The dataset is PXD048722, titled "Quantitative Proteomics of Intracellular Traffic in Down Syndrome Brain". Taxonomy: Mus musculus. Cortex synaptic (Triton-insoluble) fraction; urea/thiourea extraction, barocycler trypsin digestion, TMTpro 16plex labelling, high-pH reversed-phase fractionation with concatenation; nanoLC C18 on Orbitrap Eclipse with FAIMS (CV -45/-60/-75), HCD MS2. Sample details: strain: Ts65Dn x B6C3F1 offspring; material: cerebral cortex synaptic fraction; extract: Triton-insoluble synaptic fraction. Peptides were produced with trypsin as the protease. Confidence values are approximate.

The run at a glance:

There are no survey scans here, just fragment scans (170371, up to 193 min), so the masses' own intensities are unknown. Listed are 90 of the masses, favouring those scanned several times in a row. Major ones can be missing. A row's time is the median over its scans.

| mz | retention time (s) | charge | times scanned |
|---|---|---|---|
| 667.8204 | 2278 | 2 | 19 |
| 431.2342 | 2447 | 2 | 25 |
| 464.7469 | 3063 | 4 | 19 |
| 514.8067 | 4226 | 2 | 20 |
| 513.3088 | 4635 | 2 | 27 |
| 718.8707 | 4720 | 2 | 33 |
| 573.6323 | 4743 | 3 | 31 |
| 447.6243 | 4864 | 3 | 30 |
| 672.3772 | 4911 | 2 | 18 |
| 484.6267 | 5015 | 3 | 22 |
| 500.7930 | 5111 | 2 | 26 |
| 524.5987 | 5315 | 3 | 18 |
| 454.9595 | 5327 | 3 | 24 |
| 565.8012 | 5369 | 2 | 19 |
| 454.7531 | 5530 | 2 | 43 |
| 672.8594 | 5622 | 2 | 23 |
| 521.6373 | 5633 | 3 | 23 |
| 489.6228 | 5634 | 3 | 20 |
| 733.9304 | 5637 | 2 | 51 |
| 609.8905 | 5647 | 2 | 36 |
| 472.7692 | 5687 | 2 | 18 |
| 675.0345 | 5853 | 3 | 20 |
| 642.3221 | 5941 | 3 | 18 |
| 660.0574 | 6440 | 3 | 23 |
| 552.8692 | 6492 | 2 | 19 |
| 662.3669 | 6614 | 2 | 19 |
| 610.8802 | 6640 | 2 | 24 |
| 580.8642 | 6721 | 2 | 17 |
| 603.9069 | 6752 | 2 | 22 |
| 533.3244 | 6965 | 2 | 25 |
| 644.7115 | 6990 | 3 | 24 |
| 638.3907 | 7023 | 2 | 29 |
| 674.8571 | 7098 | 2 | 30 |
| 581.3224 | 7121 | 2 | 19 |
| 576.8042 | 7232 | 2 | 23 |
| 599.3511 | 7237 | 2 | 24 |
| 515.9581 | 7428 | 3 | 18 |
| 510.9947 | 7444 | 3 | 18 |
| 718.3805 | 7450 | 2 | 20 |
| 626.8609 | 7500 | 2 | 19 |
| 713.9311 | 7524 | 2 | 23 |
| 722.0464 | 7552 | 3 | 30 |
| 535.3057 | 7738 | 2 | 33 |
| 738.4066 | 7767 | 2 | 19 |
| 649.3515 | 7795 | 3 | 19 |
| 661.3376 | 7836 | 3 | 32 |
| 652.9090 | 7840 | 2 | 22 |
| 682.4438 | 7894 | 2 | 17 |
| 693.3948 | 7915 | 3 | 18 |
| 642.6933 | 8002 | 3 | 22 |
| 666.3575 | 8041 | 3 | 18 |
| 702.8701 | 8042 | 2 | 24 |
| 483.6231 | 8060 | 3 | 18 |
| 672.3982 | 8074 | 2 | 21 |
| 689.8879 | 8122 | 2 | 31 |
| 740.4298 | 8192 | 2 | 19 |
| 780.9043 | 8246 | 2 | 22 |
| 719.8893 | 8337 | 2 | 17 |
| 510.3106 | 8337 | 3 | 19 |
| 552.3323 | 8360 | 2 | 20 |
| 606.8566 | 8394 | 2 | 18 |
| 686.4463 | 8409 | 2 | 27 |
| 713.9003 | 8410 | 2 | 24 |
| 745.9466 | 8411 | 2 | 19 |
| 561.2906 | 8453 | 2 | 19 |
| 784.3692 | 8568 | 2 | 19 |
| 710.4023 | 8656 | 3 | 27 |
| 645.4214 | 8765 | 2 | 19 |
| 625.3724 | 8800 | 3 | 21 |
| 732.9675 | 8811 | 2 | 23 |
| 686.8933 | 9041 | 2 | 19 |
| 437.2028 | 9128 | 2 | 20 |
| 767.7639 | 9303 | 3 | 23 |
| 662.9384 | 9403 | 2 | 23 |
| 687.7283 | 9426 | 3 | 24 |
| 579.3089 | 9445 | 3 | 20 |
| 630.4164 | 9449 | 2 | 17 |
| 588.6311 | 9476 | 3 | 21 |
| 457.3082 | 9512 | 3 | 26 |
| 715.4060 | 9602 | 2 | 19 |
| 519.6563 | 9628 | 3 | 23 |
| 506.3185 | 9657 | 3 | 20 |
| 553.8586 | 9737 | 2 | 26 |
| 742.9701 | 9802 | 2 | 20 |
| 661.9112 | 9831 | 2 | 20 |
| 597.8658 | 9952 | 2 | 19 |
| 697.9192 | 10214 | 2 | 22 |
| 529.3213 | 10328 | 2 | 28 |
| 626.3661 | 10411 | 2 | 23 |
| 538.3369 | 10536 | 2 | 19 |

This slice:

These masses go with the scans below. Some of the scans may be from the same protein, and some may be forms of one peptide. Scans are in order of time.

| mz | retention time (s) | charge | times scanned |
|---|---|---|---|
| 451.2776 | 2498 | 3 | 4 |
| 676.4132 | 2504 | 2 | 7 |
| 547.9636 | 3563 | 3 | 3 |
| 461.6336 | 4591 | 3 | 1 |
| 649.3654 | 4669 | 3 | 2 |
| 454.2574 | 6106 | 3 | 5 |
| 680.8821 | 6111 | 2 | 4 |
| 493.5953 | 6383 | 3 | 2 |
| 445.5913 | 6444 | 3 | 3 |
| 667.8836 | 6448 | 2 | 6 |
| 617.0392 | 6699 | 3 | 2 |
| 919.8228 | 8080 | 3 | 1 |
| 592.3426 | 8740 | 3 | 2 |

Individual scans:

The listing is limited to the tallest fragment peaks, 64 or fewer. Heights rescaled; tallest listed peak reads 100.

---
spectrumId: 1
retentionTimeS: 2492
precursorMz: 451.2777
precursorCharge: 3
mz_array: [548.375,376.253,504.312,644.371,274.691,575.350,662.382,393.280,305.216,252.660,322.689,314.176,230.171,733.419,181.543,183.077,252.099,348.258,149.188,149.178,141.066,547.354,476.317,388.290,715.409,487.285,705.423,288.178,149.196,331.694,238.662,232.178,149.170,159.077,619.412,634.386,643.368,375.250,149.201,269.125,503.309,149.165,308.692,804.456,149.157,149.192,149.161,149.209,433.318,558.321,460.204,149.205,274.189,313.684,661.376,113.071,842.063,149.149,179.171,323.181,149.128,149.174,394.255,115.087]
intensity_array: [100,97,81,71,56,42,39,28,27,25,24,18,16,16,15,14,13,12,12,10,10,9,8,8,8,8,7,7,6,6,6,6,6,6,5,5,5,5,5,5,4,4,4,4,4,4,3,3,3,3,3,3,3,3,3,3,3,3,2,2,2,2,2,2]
Peptide: (tmtpro)-AQSAAAPK(tmtpro), toss-up, 45% / (tmtpro)-AQASAPAK(tmtpro), long shot, 25% / (tmtpro)-AQSAAPAK(tmtpro), long shot, 5% / another sequence or form, long shot, 25%
Fragment assignments (first sequence): 548.375: y2, 274.691: y2++, 619.412: y3, 376.253: b1, 504.312: b2, 662.382: b4, 733.419: b5, 804.456: b6, 487.285: b2-NH3, 644.371: b4-H2O, 715.409: b5-H2O, 348.258: a1, 476.317: a2, 634.386: a4, 705.423: a5, 141.066: internal-SA-H2O, 159.077: internal-SA, 305.216: whole tag

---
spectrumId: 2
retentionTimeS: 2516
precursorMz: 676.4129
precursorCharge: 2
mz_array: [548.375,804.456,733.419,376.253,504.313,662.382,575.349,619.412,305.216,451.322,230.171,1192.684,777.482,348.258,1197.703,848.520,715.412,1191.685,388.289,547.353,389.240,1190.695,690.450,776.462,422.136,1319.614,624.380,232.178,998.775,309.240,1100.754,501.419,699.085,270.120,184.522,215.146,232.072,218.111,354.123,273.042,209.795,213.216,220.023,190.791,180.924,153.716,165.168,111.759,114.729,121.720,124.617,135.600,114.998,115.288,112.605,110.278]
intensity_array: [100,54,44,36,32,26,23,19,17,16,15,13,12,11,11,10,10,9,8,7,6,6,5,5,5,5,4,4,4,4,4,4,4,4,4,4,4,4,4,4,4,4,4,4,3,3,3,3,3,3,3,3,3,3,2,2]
Peptide: (tmtpro)-AQSAAAPK(tmtpro), long shot, 30% / (tmtpro)-AQASAPAK(tmtpro), long shot, 30% / (tmtpro)-AQSAAPAK(tmtpro), long shot, 15% / another sequence or form, long shot, 25%
Fragment assignments (first sequence): 451.322: y1, 548.375: y2, 619.412: y3, 690.450: y4, 848.520: y6, 376.253: b1, 504.313: b2, 662.382: b4, 733.419: b5, 804.456: b6, 715.412: b5-H2O, 348.258: a1, 776.462: a6, 305.216: whole tag

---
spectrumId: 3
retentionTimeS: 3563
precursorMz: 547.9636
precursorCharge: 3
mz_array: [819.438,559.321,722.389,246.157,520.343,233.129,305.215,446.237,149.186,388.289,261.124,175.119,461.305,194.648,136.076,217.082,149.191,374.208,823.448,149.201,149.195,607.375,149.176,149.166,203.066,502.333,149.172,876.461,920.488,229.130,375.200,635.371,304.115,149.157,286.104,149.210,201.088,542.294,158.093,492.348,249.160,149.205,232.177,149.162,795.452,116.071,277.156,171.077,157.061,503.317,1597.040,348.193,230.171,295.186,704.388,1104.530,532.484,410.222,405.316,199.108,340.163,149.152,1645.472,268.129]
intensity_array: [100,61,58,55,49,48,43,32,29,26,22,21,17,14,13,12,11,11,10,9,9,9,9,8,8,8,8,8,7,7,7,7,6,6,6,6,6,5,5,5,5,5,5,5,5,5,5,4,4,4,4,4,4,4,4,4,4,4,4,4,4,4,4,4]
Peptide: SK(tmtpro)SDTPYLAEAR, near certain, 99%
From: Phosphatase and actin regulator 1 (Phactr1, Q2M3X8)
Fragment assignments: 175.119: y1, 246.157: y2, 375.200: y3, 446.237: y4, 559.321: y5, 819.438: y7, 410.222: y7++, 520.343: b2, 607.375: b3, 823.448: b5, 158.093: y1-NH3, 229.130: y2-NH3, 1104.530: y10-H2O, 502.333: b2-H2O, 503.317: b2-NH3, 295.186: b3-H2O++, 704.388: b4-H2O, 492.348: a2, 795.452: a5, 199.108: internal-TP, 201.088: internal-AE, 203.066: internal-SD, 217.082: internal-DT, 233.129: internal-PY-CO, 249.160: internal-YL-CO, 261.124: internal-PY, 277.156: internal-YL, 286.104: internal-SDT-H2O, 304.115: internal-SDT, 348.193: internal-YLA, 374.208: internal-PYL, 635.371: internal-K(tmtpro)SD, 136.076: immonium Y, 305.215: whole tag

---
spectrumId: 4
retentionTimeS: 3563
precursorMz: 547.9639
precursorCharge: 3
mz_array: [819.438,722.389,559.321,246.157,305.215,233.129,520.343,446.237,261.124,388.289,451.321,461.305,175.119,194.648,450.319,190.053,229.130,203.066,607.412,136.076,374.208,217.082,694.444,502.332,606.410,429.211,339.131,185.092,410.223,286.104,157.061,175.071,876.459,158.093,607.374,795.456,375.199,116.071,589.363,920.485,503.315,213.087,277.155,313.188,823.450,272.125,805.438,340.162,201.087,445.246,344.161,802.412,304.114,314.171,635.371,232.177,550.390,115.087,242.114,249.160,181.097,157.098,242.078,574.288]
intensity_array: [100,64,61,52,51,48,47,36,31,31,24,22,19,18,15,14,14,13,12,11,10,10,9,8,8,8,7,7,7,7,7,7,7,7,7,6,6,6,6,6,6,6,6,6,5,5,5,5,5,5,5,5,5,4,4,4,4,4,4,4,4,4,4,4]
Same precursor as scan 3 and at about the same time. Recurring here: scan 3's b5, y1, y2, y3, y4, y5, y7 and y7++.
Peptide: SK(tmtpro)SDTPYLAEAR, near certain, 99%
From: Phosphatase and actin regulator 1 (Phactr1, Q2M3X8)
Fragment assignments: 175.119: y1, 246.157: y2, 375.199: y3, 446.237: y4, 559.321: y5, 819.438: y7, 410.223: y7++, 520.343: b2, 607.374: b3, 823.450: b5, 158.093: y1-NH3, 229.130: y2-NH3, 429.211: y4-NH3, 802.412: y7-NH3, 502.332: b2-H2O, 503.315: b2-NH3, 589.363: b3-H2O, 805.438: b5-H2O, 795.456: a5, 175.071: internal-SD-CO, 201.087: internal-AE, 203.066: internal-SD, 217.082: internal-DT, 233.129: internal-PY-CO, 249.160: internal-YL-CO, 261.124: internal-PY, 272.125: internal-AEA, 277.155: internal-YL, 286.104: internal-SDT-H2O, 304.114: internal-SDT, 314.171: internal-LAE, 374.208: internal-PYL, 445.246: internal-PYLA, 574.288: internal-PYLAE, 635.371: internal-K(tmtpro)SD, 136.076: immonium Y, 305.215: whole tag

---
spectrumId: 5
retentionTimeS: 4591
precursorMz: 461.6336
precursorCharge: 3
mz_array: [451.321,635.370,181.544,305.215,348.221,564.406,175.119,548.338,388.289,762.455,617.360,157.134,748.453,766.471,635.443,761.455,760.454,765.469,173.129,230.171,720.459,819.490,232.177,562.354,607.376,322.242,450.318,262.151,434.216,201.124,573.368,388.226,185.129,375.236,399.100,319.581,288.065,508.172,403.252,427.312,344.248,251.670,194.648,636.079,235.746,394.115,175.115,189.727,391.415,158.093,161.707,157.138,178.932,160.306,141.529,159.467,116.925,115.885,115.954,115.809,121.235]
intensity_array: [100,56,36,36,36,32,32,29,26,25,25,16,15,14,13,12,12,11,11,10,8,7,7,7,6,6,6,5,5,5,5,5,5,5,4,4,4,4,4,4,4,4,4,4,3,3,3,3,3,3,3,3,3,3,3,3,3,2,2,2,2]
Peptide: K(tmtpro)DSLAIK(tmtpro), likely, 75% / another sequence or form, long shot, 25%
From: Phosphatase and actin regulator 1 (Phactr1, Q2M3X8), if the peptide is right
Fragment assignments: 451.321: y1, 564.406: y2, 635.443: y3, 548.338: b2, 635.370: b3, 748.453: b4, 819.490: b5, 617.360: b3-H2O, 607.376: a3, 720.459: a4, 305.215: whole tag

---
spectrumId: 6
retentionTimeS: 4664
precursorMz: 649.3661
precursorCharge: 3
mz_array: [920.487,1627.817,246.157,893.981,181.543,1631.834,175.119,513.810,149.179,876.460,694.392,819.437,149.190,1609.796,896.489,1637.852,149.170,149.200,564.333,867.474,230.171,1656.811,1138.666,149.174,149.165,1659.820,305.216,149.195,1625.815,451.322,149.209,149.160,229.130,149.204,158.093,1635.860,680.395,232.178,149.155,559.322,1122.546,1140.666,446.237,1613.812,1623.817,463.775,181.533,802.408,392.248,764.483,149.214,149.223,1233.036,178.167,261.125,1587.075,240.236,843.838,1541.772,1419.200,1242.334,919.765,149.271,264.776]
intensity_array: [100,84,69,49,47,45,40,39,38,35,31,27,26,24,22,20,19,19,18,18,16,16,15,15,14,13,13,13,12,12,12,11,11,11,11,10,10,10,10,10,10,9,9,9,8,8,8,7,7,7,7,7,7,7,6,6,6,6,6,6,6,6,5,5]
Relative to scan 4, this peptide measures about 304.21 Da heavier. Recurring here: scan 4's y1, y2, y4, y5 and y7.
Peptide: (tmtpro)-SK(tmtpro)SDTPYLAEAR, near certain, 99%
From: Phosphatase and actin regulator 1 (Phactr1, Q2M3X8)
Fragment assignments: 175.119: y1, 246.157: y2, 446.237: y4, 559.322: y5, 819.437: y7, 920.487: y8, 1122.546: y10, 392.248: b1, 513.810: b4++, 564.333: b5++, 694.392: b7++, 158.093: y1-NH3, 229.130: y2-NH3, 802.408: y7-NH3, 305.216: whole tag

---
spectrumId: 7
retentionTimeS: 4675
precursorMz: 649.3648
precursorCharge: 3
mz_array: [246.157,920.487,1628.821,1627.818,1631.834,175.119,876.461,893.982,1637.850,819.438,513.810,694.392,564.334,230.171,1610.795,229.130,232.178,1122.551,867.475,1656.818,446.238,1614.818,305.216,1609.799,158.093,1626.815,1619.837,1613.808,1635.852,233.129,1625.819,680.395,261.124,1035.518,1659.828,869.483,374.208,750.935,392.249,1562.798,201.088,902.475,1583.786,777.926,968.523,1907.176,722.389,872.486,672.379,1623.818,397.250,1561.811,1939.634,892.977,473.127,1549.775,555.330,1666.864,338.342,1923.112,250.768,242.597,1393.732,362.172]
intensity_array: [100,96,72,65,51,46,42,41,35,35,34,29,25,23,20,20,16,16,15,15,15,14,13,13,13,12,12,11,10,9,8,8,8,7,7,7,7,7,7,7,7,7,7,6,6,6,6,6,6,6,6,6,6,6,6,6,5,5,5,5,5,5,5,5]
Same precursor as scan 6 and at about the same time. Recurring here: scan 6's b5++, b7++, y1, y2, y4, y7, y8 and y10.
Peptide: (tmtpro)-SK(tmtpro)SDTPYLAEAR, near certain, 99%
From: Phosphatase and actin regulator 1 (Phactr1, Q2M3X8)
Fragment assignments: 175.119: y1, 246.157: y2, 446.238: y4, 722.389: y6, 819.438: y7, 920.487: y8, 1035.518: y9, 1122.551: y10, 777.926: y11++, 392.249: b1, 513.810: b4++, 564.334: b5++, 694.392: b7++, 750.935: b8++, 158.093: y1-NH3, 229.130: y2-NH3, 902.475: y8-H2O, 555.330: b5-H2O++, 201.088: internal-AE, 233.129: internal-PY-CO, 261.124: internal-PY, 362.172: internal-TPY, 374.208: internal-PYL, 305.216: whole tag

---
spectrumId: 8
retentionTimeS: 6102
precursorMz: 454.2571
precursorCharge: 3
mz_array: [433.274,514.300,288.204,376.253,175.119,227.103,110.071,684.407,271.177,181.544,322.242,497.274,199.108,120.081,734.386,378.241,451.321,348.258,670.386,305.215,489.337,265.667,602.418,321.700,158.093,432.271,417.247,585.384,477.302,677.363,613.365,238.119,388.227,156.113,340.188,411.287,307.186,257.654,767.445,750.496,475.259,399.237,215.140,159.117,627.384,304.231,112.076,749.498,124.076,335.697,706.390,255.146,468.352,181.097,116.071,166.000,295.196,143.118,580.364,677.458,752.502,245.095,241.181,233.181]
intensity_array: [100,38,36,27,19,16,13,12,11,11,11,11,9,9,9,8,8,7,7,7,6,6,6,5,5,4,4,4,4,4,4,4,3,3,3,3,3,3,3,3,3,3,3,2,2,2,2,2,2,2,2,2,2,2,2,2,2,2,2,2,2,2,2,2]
Peptide: (tmtpro)-AGPM(ox)GLPEIR, near certain, 99%
From: Phosphatase and actin regulator 1 (Phactr1, Q2M3X8)
Fragment assignments: 175.119: y1, 288.204: y2, 417.247: y3, 514.300: y4, 257.654: y4++, 627.384: y5, 684.407: y6, 376.253: b1, 433.274: b2, 677.363: b4, 734.386: b5, 158.093: y1-NH3, 271.177: y2-NH3, 399.237: y3-H2O, 497.274: y4-NH3, 767.445: y7-CH4SO, 613.365: b4-CH4SO, 670.386: b5-CH4SO, 348.258: a1, 706.390: a5, 199.108: internal-PE-CO, 227.103: internal-PE, 245.095: internal-PM(ox), 340.188: internal-LPE, 305.215: whole tag

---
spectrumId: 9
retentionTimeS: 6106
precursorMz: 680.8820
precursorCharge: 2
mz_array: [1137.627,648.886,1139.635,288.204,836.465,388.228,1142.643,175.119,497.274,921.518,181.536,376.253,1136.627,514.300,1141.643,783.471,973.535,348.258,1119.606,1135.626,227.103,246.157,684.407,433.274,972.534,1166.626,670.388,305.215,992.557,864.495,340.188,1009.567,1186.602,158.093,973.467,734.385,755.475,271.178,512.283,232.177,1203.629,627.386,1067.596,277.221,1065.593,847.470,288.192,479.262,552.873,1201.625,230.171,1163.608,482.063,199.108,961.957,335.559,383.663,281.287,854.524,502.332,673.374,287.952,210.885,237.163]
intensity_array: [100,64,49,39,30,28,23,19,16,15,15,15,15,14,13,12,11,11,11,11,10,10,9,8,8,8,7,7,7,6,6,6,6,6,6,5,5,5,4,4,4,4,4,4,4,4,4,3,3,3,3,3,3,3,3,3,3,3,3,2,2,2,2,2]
The same neutral mass as scan 8, in a different charge state and at about the same time. Shared peaks include scan 8's b1, b2, b5, y1, y2, y4, y5 and y6.
Peptide: (tmtpro)-AGPM(ox)GLPEIR, near certain, 99%
From: Phosphatase and actin regulator 1 (Phactr1, Q2M3X8)
Fragment assignments: 175.119: y1, 288.204: y2, 514.300: y4, 627.386: y5, 684.407: y6, 376.253: b1, 433.274: b2, 734.385: b5, 847.470: b6, 158.093: y1-NH3, 271.178: y2-NH3, 497.274: y4-NH3, 864.495: y8-CH4SO, 921.518: y9-CH4SO, 670.388: b5-CH4SO, 783.471: b6-CH4SO, 1009.567: b8-CH4SO, 348.258: a1, 502.332: a3, 648.886: prec-CH4SO++, 340.188: internal-LPE, 305.215: whole tag

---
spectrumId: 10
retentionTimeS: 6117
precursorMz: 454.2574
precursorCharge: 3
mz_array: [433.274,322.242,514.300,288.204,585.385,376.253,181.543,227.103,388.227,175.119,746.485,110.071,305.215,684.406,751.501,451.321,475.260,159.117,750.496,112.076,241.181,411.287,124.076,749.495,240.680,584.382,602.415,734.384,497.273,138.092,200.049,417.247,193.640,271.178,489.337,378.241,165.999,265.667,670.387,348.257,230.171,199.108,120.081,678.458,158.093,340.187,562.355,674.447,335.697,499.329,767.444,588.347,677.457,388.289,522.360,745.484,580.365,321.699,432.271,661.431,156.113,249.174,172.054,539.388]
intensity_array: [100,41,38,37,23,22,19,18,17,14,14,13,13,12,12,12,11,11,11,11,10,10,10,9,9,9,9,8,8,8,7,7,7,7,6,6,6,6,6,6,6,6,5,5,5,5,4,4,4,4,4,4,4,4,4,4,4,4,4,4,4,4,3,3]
The same precursor as scan 8 and at about the same time. The peaks in common include that scan's b1, b2, b5, y1, y2, y3, y4 and y6.
Peptide: (tmtpro)-AGPM(ox)GLPEIR, near certain, 99%
From: Phosphatase and actin regulator 1 (Phactr1, Q2M3X8)
Fragment assignments: 175.119: y1, 288.204: y2, 417.247: y3, 514.300: y4, 684.406: y6, 376.253: b1, 433.274: b2, 734.384: b5, 158.093: y1-NH3, 271.178: y2-NH3, 497.273: y4-NH3, 767.444: y7-CH4SO, 670.387: b5-CH4SO, 348.257: a1, 340.187: internal-LPE, 305.215: whole tag

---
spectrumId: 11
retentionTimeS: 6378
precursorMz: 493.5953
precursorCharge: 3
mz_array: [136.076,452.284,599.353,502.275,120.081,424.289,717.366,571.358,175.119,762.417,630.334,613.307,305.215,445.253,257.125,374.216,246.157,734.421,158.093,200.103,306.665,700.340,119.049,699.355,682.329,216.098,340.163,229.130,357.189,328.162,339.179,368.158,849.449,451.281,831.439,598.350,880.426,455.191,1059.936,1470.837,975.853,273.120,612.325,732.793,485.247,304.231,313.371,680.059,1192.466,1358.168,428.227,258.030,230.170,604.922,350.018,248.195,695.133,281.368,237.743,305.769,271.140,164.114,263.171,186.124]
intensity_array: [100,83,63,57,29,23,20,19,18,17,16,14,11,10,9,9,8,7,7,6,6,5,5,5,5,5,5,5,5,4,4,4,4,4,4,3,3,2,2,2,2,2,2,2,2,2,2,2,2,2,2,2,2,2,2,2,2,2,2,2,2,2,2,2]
Peptide: (tmtpro)-FFYSQGAQAR, near certain, 99%
From: Phosphatase and actin regulator 1 (Phactr1, Q2M3X8)
Fragment assignments: 175.119: y1, 246.157: y2, 374.216: y3, 445.253: y4, 502.275: y5, 630.334: y6, 717.366: y7, 880.426: y8, 452.284: b1, 599.353: b2, 762.417: b3, 849.449: b4, 158.093: y1-NH3, 229.130: y2-NH3, 357.189: y3-NH3, 428.227: y4-NH3, 485.247: y5-NH3, 613.307: y6-NH3, 699.355: y7-H2O, 700.340: y7-NH3, 831.439: b4-H2O, 424.289: a1, 571.358: a2, 734.421: a3, 200.103: internal-AQ, 216.098: internal-SQ, 257.125: internal-QGA, 271.140: internal-AQA, 273.120: internal-SQG, 328.162: internal-GAQA, 120.081: immonium F, 136.076: immonium Y, 305.215: whole tag

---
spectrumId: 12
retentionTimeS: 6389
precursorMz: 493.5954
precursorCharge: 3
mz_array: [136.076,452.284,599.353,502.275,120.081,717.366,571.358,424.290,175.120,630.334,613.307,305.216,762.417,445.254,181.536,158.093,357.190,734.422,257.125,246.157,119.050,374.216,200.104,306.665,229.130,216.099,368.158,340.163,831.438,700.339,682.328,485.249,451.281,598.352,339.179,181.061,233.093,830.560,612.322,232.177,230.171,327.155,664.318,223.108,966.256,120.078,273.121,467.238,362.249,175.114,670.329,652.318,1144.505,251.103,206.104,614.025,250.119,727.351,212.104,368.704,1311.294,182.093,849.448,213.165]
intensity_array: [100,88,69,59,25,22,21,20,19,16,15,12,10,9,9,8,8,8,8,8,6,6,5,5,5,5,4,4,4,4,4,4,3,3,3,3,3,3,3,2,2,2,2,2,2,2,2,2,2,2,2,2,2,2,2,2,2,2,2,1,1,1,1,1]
Same precursor as scan 11 and at about the same time. Recurring here: that scan's b4, y1, y2, y3, y4, y5, y6 and y7.
Peptide: (tmtpro)-FFYSQGAQAR, near certain, 99%
From: Phosphatase and actin regulator 1 (Phactr1, Q2M3X8)
Fragment assignments: 175.120: y1, 246.157: y2, 374.216: y3, 445.254: y4, 502.275: y5, 630.334: y6, 717.366: y7, 452.284: b1, 599.353: b2, 762.417: b3, 849.448: b4, 158.093: y1-NH3, 229.130: y2-NH3, 357.190: y3-NH3, 485.249: y5-NH3, 613.307: y6-NH3, 700.339: y7-NH3, 831.438: b4-H2O, 424.290: a1, 571.358: a2, 734.422: a3, 200.104: internal-AQ, 216.099: internal-SQ, 223.108: internal-YS-CO, 233.093: internal-YS-H2O, 251.103: internal-YS, 257.125: internal-QGA, 273.121: internal-SQG, 120.081: immonium F, 136.076: immonium Y, 305.216: whole tag

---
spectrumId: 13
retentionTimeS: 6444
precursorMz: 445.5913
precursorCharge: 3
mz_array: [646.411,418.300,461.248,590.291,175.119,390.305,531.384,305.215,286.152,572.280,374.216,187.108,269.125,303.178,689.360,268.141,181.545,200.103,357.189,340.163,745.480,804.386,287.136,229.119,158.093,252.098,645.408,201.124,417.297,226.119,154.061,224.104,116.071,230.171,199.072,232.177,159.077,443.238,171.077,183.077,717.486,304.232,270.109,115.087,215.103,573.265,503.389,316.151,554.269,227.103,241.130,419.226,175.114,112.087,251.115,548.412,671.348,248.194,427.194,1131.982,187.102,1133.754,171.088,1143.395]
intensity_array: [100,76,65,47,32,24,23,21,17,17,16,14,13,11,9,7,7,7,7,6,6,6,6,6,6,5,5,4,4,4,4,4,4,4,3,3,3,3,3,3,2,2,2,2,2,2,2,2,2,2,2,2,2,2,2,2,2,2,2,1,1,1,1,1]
Peptide: (tmtpro)-LLDVESAQR, near certain, 99%
From: Phosphatase and actin regulator 1 (Phactr1, Q2M3X8)
Fragment assignments: 175.119: y1, 303.178: y2, 374.216: y3, 461.248: y4, 590.291: y5, 689.360: y6, 804.386: y7, 418.300: b1, 531.384: b2, 646.411: b3, 745.480: b4, 158.093: y1-NH3, 286.152: y2-NH3, 357.189: y3-NH3, 443.238: y4-H2O, 572.280: y5-H2O, 573.265: y5-NH3, 287.136: y5-NH3++, 671.348: y6-H2O, 390.305: a1, 503.389: a2, 717.486: a4, 159.077: internal-SA, 187.108: internal-DV-CO, 200.103: internal-AQ, 201.124: internal-LD-CO, 215.103: internal-DV, 229.119: internal-LD, 316.151: internal-VES, 112.087: immonium R-NH3, 305.215: whole tag

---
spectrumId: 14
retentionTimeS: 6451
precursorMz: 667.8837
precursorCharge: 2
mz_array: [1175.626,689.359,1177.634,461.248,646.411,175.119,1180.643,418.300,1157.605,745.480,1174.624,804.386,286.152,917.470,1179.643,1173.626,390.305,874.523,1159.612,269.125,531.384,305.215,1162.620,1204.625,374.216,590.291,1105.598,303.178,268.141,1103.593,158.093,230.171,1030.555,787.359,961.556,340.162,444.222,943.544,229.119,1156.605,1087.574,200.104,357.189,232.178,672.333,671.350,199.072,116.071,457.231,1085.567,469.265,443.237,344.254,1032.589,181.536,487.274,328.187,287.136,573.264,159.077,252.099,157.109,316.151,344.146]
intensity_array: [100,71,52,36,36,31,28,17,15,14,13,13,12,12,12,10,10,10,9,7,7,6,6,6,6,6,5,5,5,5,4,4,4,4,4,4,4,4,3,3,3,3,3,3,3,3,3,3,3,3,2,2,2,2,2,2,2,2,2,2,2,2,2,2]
Same neutral mass as scan 13, at another charge and at about the same time. Recurring here: scan 13's b4, y1, y2, y3, y4, y5, y6 and y7.
Peptide: (tmtpro)-LLDVESAQR, near certain, 99%
From: Phosphatase and actin regulator 1 (Phactr1, Q2M3X8)
Fragment assignments: 175.119: y1, 303.178: y2, 374.216: y3, 461.248: y4, 590.291: y5, 689.359: y6, 804.386: y7, 917.470: y8, 418.300: b1, 531.384: b2, 646.411: b3, 745.480: b4, 874.523: b5, 961.556: b6, 1032.589: b7, 157.109: y1-H2O, 158.093: y1-NH3, 286.152: y2-NH3, 357.189: y3-NH3, 443.237: y4-H2O, 444.222: y4-NH3, 573.264: y5-NH3, 287.136: y5-NH3++, 671.350: y6-H2O, 672.333: y6-NH3, 787.359: y7-NH3, 943.544: b6-H2O, 390.305: a1, 159.077: internal-SA, 200.104: internal-AQ, 229.119: internal-LD, 316.151: internal-VES, 328.187: internal-LDV, 344.146: internal-DVE, 457.231: internal-LDVE, 305.215: whole tag

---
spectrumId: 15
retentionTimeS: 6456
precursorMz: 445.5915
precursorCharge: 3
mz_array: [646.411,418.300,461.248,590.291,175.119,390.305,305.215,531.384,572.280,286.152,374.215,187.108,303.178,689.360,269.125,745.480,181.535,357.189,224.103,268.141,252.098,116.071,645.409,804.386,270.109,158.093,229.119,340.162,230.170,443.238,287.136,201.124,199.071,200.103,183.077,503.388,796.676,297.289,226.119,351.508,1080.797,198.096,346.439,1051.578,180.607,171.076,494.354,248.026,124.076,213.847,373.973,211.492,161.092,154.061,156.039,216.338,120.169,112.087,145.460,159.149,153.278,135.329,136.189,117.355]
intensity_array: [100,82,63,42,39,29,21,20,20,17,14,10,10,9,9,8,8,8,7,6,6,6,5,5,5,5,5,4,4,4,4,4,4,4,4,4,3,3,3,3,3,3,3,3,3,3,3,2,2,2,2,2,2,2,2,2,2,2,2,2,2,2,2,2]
The same neutral mass as scan 14, in a different charge state and at about the same time. Shared peaks include scan 14's b4, y1, y2, y3, y4, y5, y6 and y7.
Peptide: (tmtpro)-LLDVESAQR, near certain, 99%
From: Phosphatase and actin regulator 1 (Phactr1, Q2M3X8)
Fragment assignments: 175.119: y1, 303.178: y2, 374.215: y3, 461.248: y4, 590.291: y5, 689.360: y6, 804.386: y7, 418.300: b1, 531.384: b2, 646.411: b3, 745.480: b4, 158.093: y1-NH3, 286.152: y2-NH3, 357.189: y3-NH3, 443.238: y4-H2O, 572.280: y5-H2O, 287.136: y5-NH3++, 390.305: a1, 503.388: a2, 200.103: internal-AQ, 201.124: internal-LD-CO, 229.119: internal-LD, 112.087: immonium R-NH3, 305.215: whole tag

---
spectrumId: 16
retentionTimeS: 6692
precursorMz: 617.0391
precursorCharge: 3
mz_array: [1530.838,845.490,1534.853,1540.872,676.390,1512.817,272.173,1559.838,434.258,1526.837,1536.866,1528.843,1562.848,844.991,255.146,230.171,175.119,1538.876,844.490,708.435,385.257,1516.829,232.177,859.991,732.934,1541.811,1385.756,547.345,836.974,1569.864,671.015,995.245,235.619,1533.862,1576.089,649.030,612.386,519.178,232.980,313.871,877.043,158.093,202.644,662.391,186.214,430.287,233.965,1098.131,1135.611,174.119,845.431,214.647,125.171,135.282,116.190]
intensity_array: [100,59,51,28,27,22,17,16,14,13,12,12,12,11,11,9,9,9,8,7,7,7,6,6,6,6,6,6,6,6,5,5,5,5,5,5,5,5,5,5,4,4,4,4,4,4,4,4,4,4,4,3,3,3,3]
Peptide: (tmtpro)-ELEEK(tmtpro)NILPR, near certain, 99%
From: Phosphatase and actin regulator 1 (Phactr1, Q2M3X8)
Fragment assignments: 175.119: y1, 272.173: y2, 385.257: y3, 612.386: y5, 708.435: y9++, 434.258: b1, 547.345: b2, 676.390: b3, 732.934: b7++, 158.093: y1-NH3, 255.146: y2-NH3

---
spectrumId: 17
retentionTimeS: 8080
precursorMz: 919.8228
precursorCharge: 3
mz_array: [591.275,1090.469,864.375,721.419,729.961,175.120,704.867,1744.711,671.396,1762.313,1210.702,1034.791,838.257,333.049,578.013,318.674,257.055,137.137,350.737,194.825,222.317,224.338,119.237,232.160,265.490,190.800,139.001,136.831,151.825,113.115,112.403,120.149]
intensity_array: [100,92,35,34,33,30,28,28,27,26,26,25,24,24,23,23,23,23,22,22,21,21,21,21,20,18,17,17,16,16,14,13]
Peptide: unidentified

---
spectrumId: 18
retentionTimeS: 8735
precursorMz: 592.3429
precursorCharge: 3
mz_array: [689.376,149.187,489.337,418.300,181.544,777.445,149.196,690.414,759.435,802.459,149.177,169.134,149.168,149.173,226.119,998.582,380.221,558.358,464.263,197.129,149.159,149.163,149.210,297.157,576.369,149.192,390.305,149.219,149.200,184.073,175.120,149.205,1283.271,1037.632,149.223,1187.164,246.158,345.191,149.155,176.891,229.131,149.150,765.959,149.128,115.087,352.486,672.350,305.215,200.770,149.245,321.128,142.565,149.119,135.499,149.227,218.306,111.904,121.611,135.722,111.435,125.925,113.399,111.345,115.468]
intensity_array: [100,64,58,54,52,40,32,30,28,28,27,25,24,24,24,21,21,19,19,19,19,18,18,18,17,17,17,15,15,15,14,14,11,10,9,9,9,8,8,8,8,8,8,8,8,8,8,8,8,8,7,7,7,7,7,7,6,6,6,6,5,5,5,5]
Peptide: (tmtpro)-LASNSPVLPQAFAR, near certain, 99%
From: 26S proteasome non-ATPase regulatory subunit 9 (Psmd9, Q9CR00)
Fragment assignments: 175.120: y1, 246.158: y2, 464.263: y4, 689.376: y6, 345.191: y6++, 802.459: y7, 998.582: y9, 418.300: b1, 489.337: b2, 576.369: b3, 690.414: b4, 777.445: b5, 229.131: y2-NH3, 672.350: y6-NH3, 558.358: b3-H2O, 759.435: b5-H2O, 390.305: a1, 169.134: internal-PV-CO, 197.129: internal-PV, 226.119: internal-PQ, 297.157: internal-PQA, 305.215: whole tag

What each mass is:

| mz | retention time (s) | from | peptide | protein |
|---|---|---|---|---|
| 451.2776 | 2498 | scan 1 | (tmtpro)-AQSAAAPK(tmtpro) (only a guess) | - |
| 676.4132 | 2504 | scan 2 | (tmtpro)-AQSAAAPK(tmtpro) (only a guess) | - |
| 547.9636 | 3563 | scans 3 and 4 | SK(tmtpro)SDTPYLAEAR | Phactr1 |
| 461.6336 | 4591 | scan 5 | K(tmtpro)DSLAIK(tmtpro) (uncertain) | Phactr1, if the peptide is right |
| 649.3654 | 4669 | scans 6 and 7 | (tmtpro)-SK(tmtpro)SDTPYLAEAR | Phactr1 |
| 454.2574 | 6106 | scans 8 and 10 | (tmtpro)-AGPM(ox)GLPEIR | Phactr1 |
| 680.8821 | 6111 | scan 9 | (tmtpro)-AGPM(ox)GLPEIR | Phactr1 |
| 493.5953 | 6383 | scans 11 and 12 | (tmtpro)-FFYSQGAQAR | Phactr1 |
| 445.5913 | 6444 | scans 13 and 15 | (tmtpro)-LLDVESAQR | Phactr1 |
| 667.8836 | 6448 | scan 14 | (tmtpro)-LLDVESAQR | Phactr1 |
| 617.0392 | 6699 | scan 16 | (tmtpro)-ELEEK(tmtpro)NILPR | Phactr1 |
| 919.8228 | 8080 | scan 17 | unknown | - |
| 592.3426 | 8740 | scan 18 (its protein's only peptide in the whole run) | (tmtpro)-LASNSPVLPQAFAR | Psmd9 (rests on one peptide) |

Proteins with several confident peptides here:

- Scans 3, 4, 6, 7, 8, 9, 10, 11, 12, 13, 14, 15 and 16: 5 peptides of Phosphatase and actin regulator 1 (Phactr1, Q2M3X8). These scans cover residues 18-36, 65-76, 354-363 and 436-445 of its 580 residues. Scan 5 may belong here too.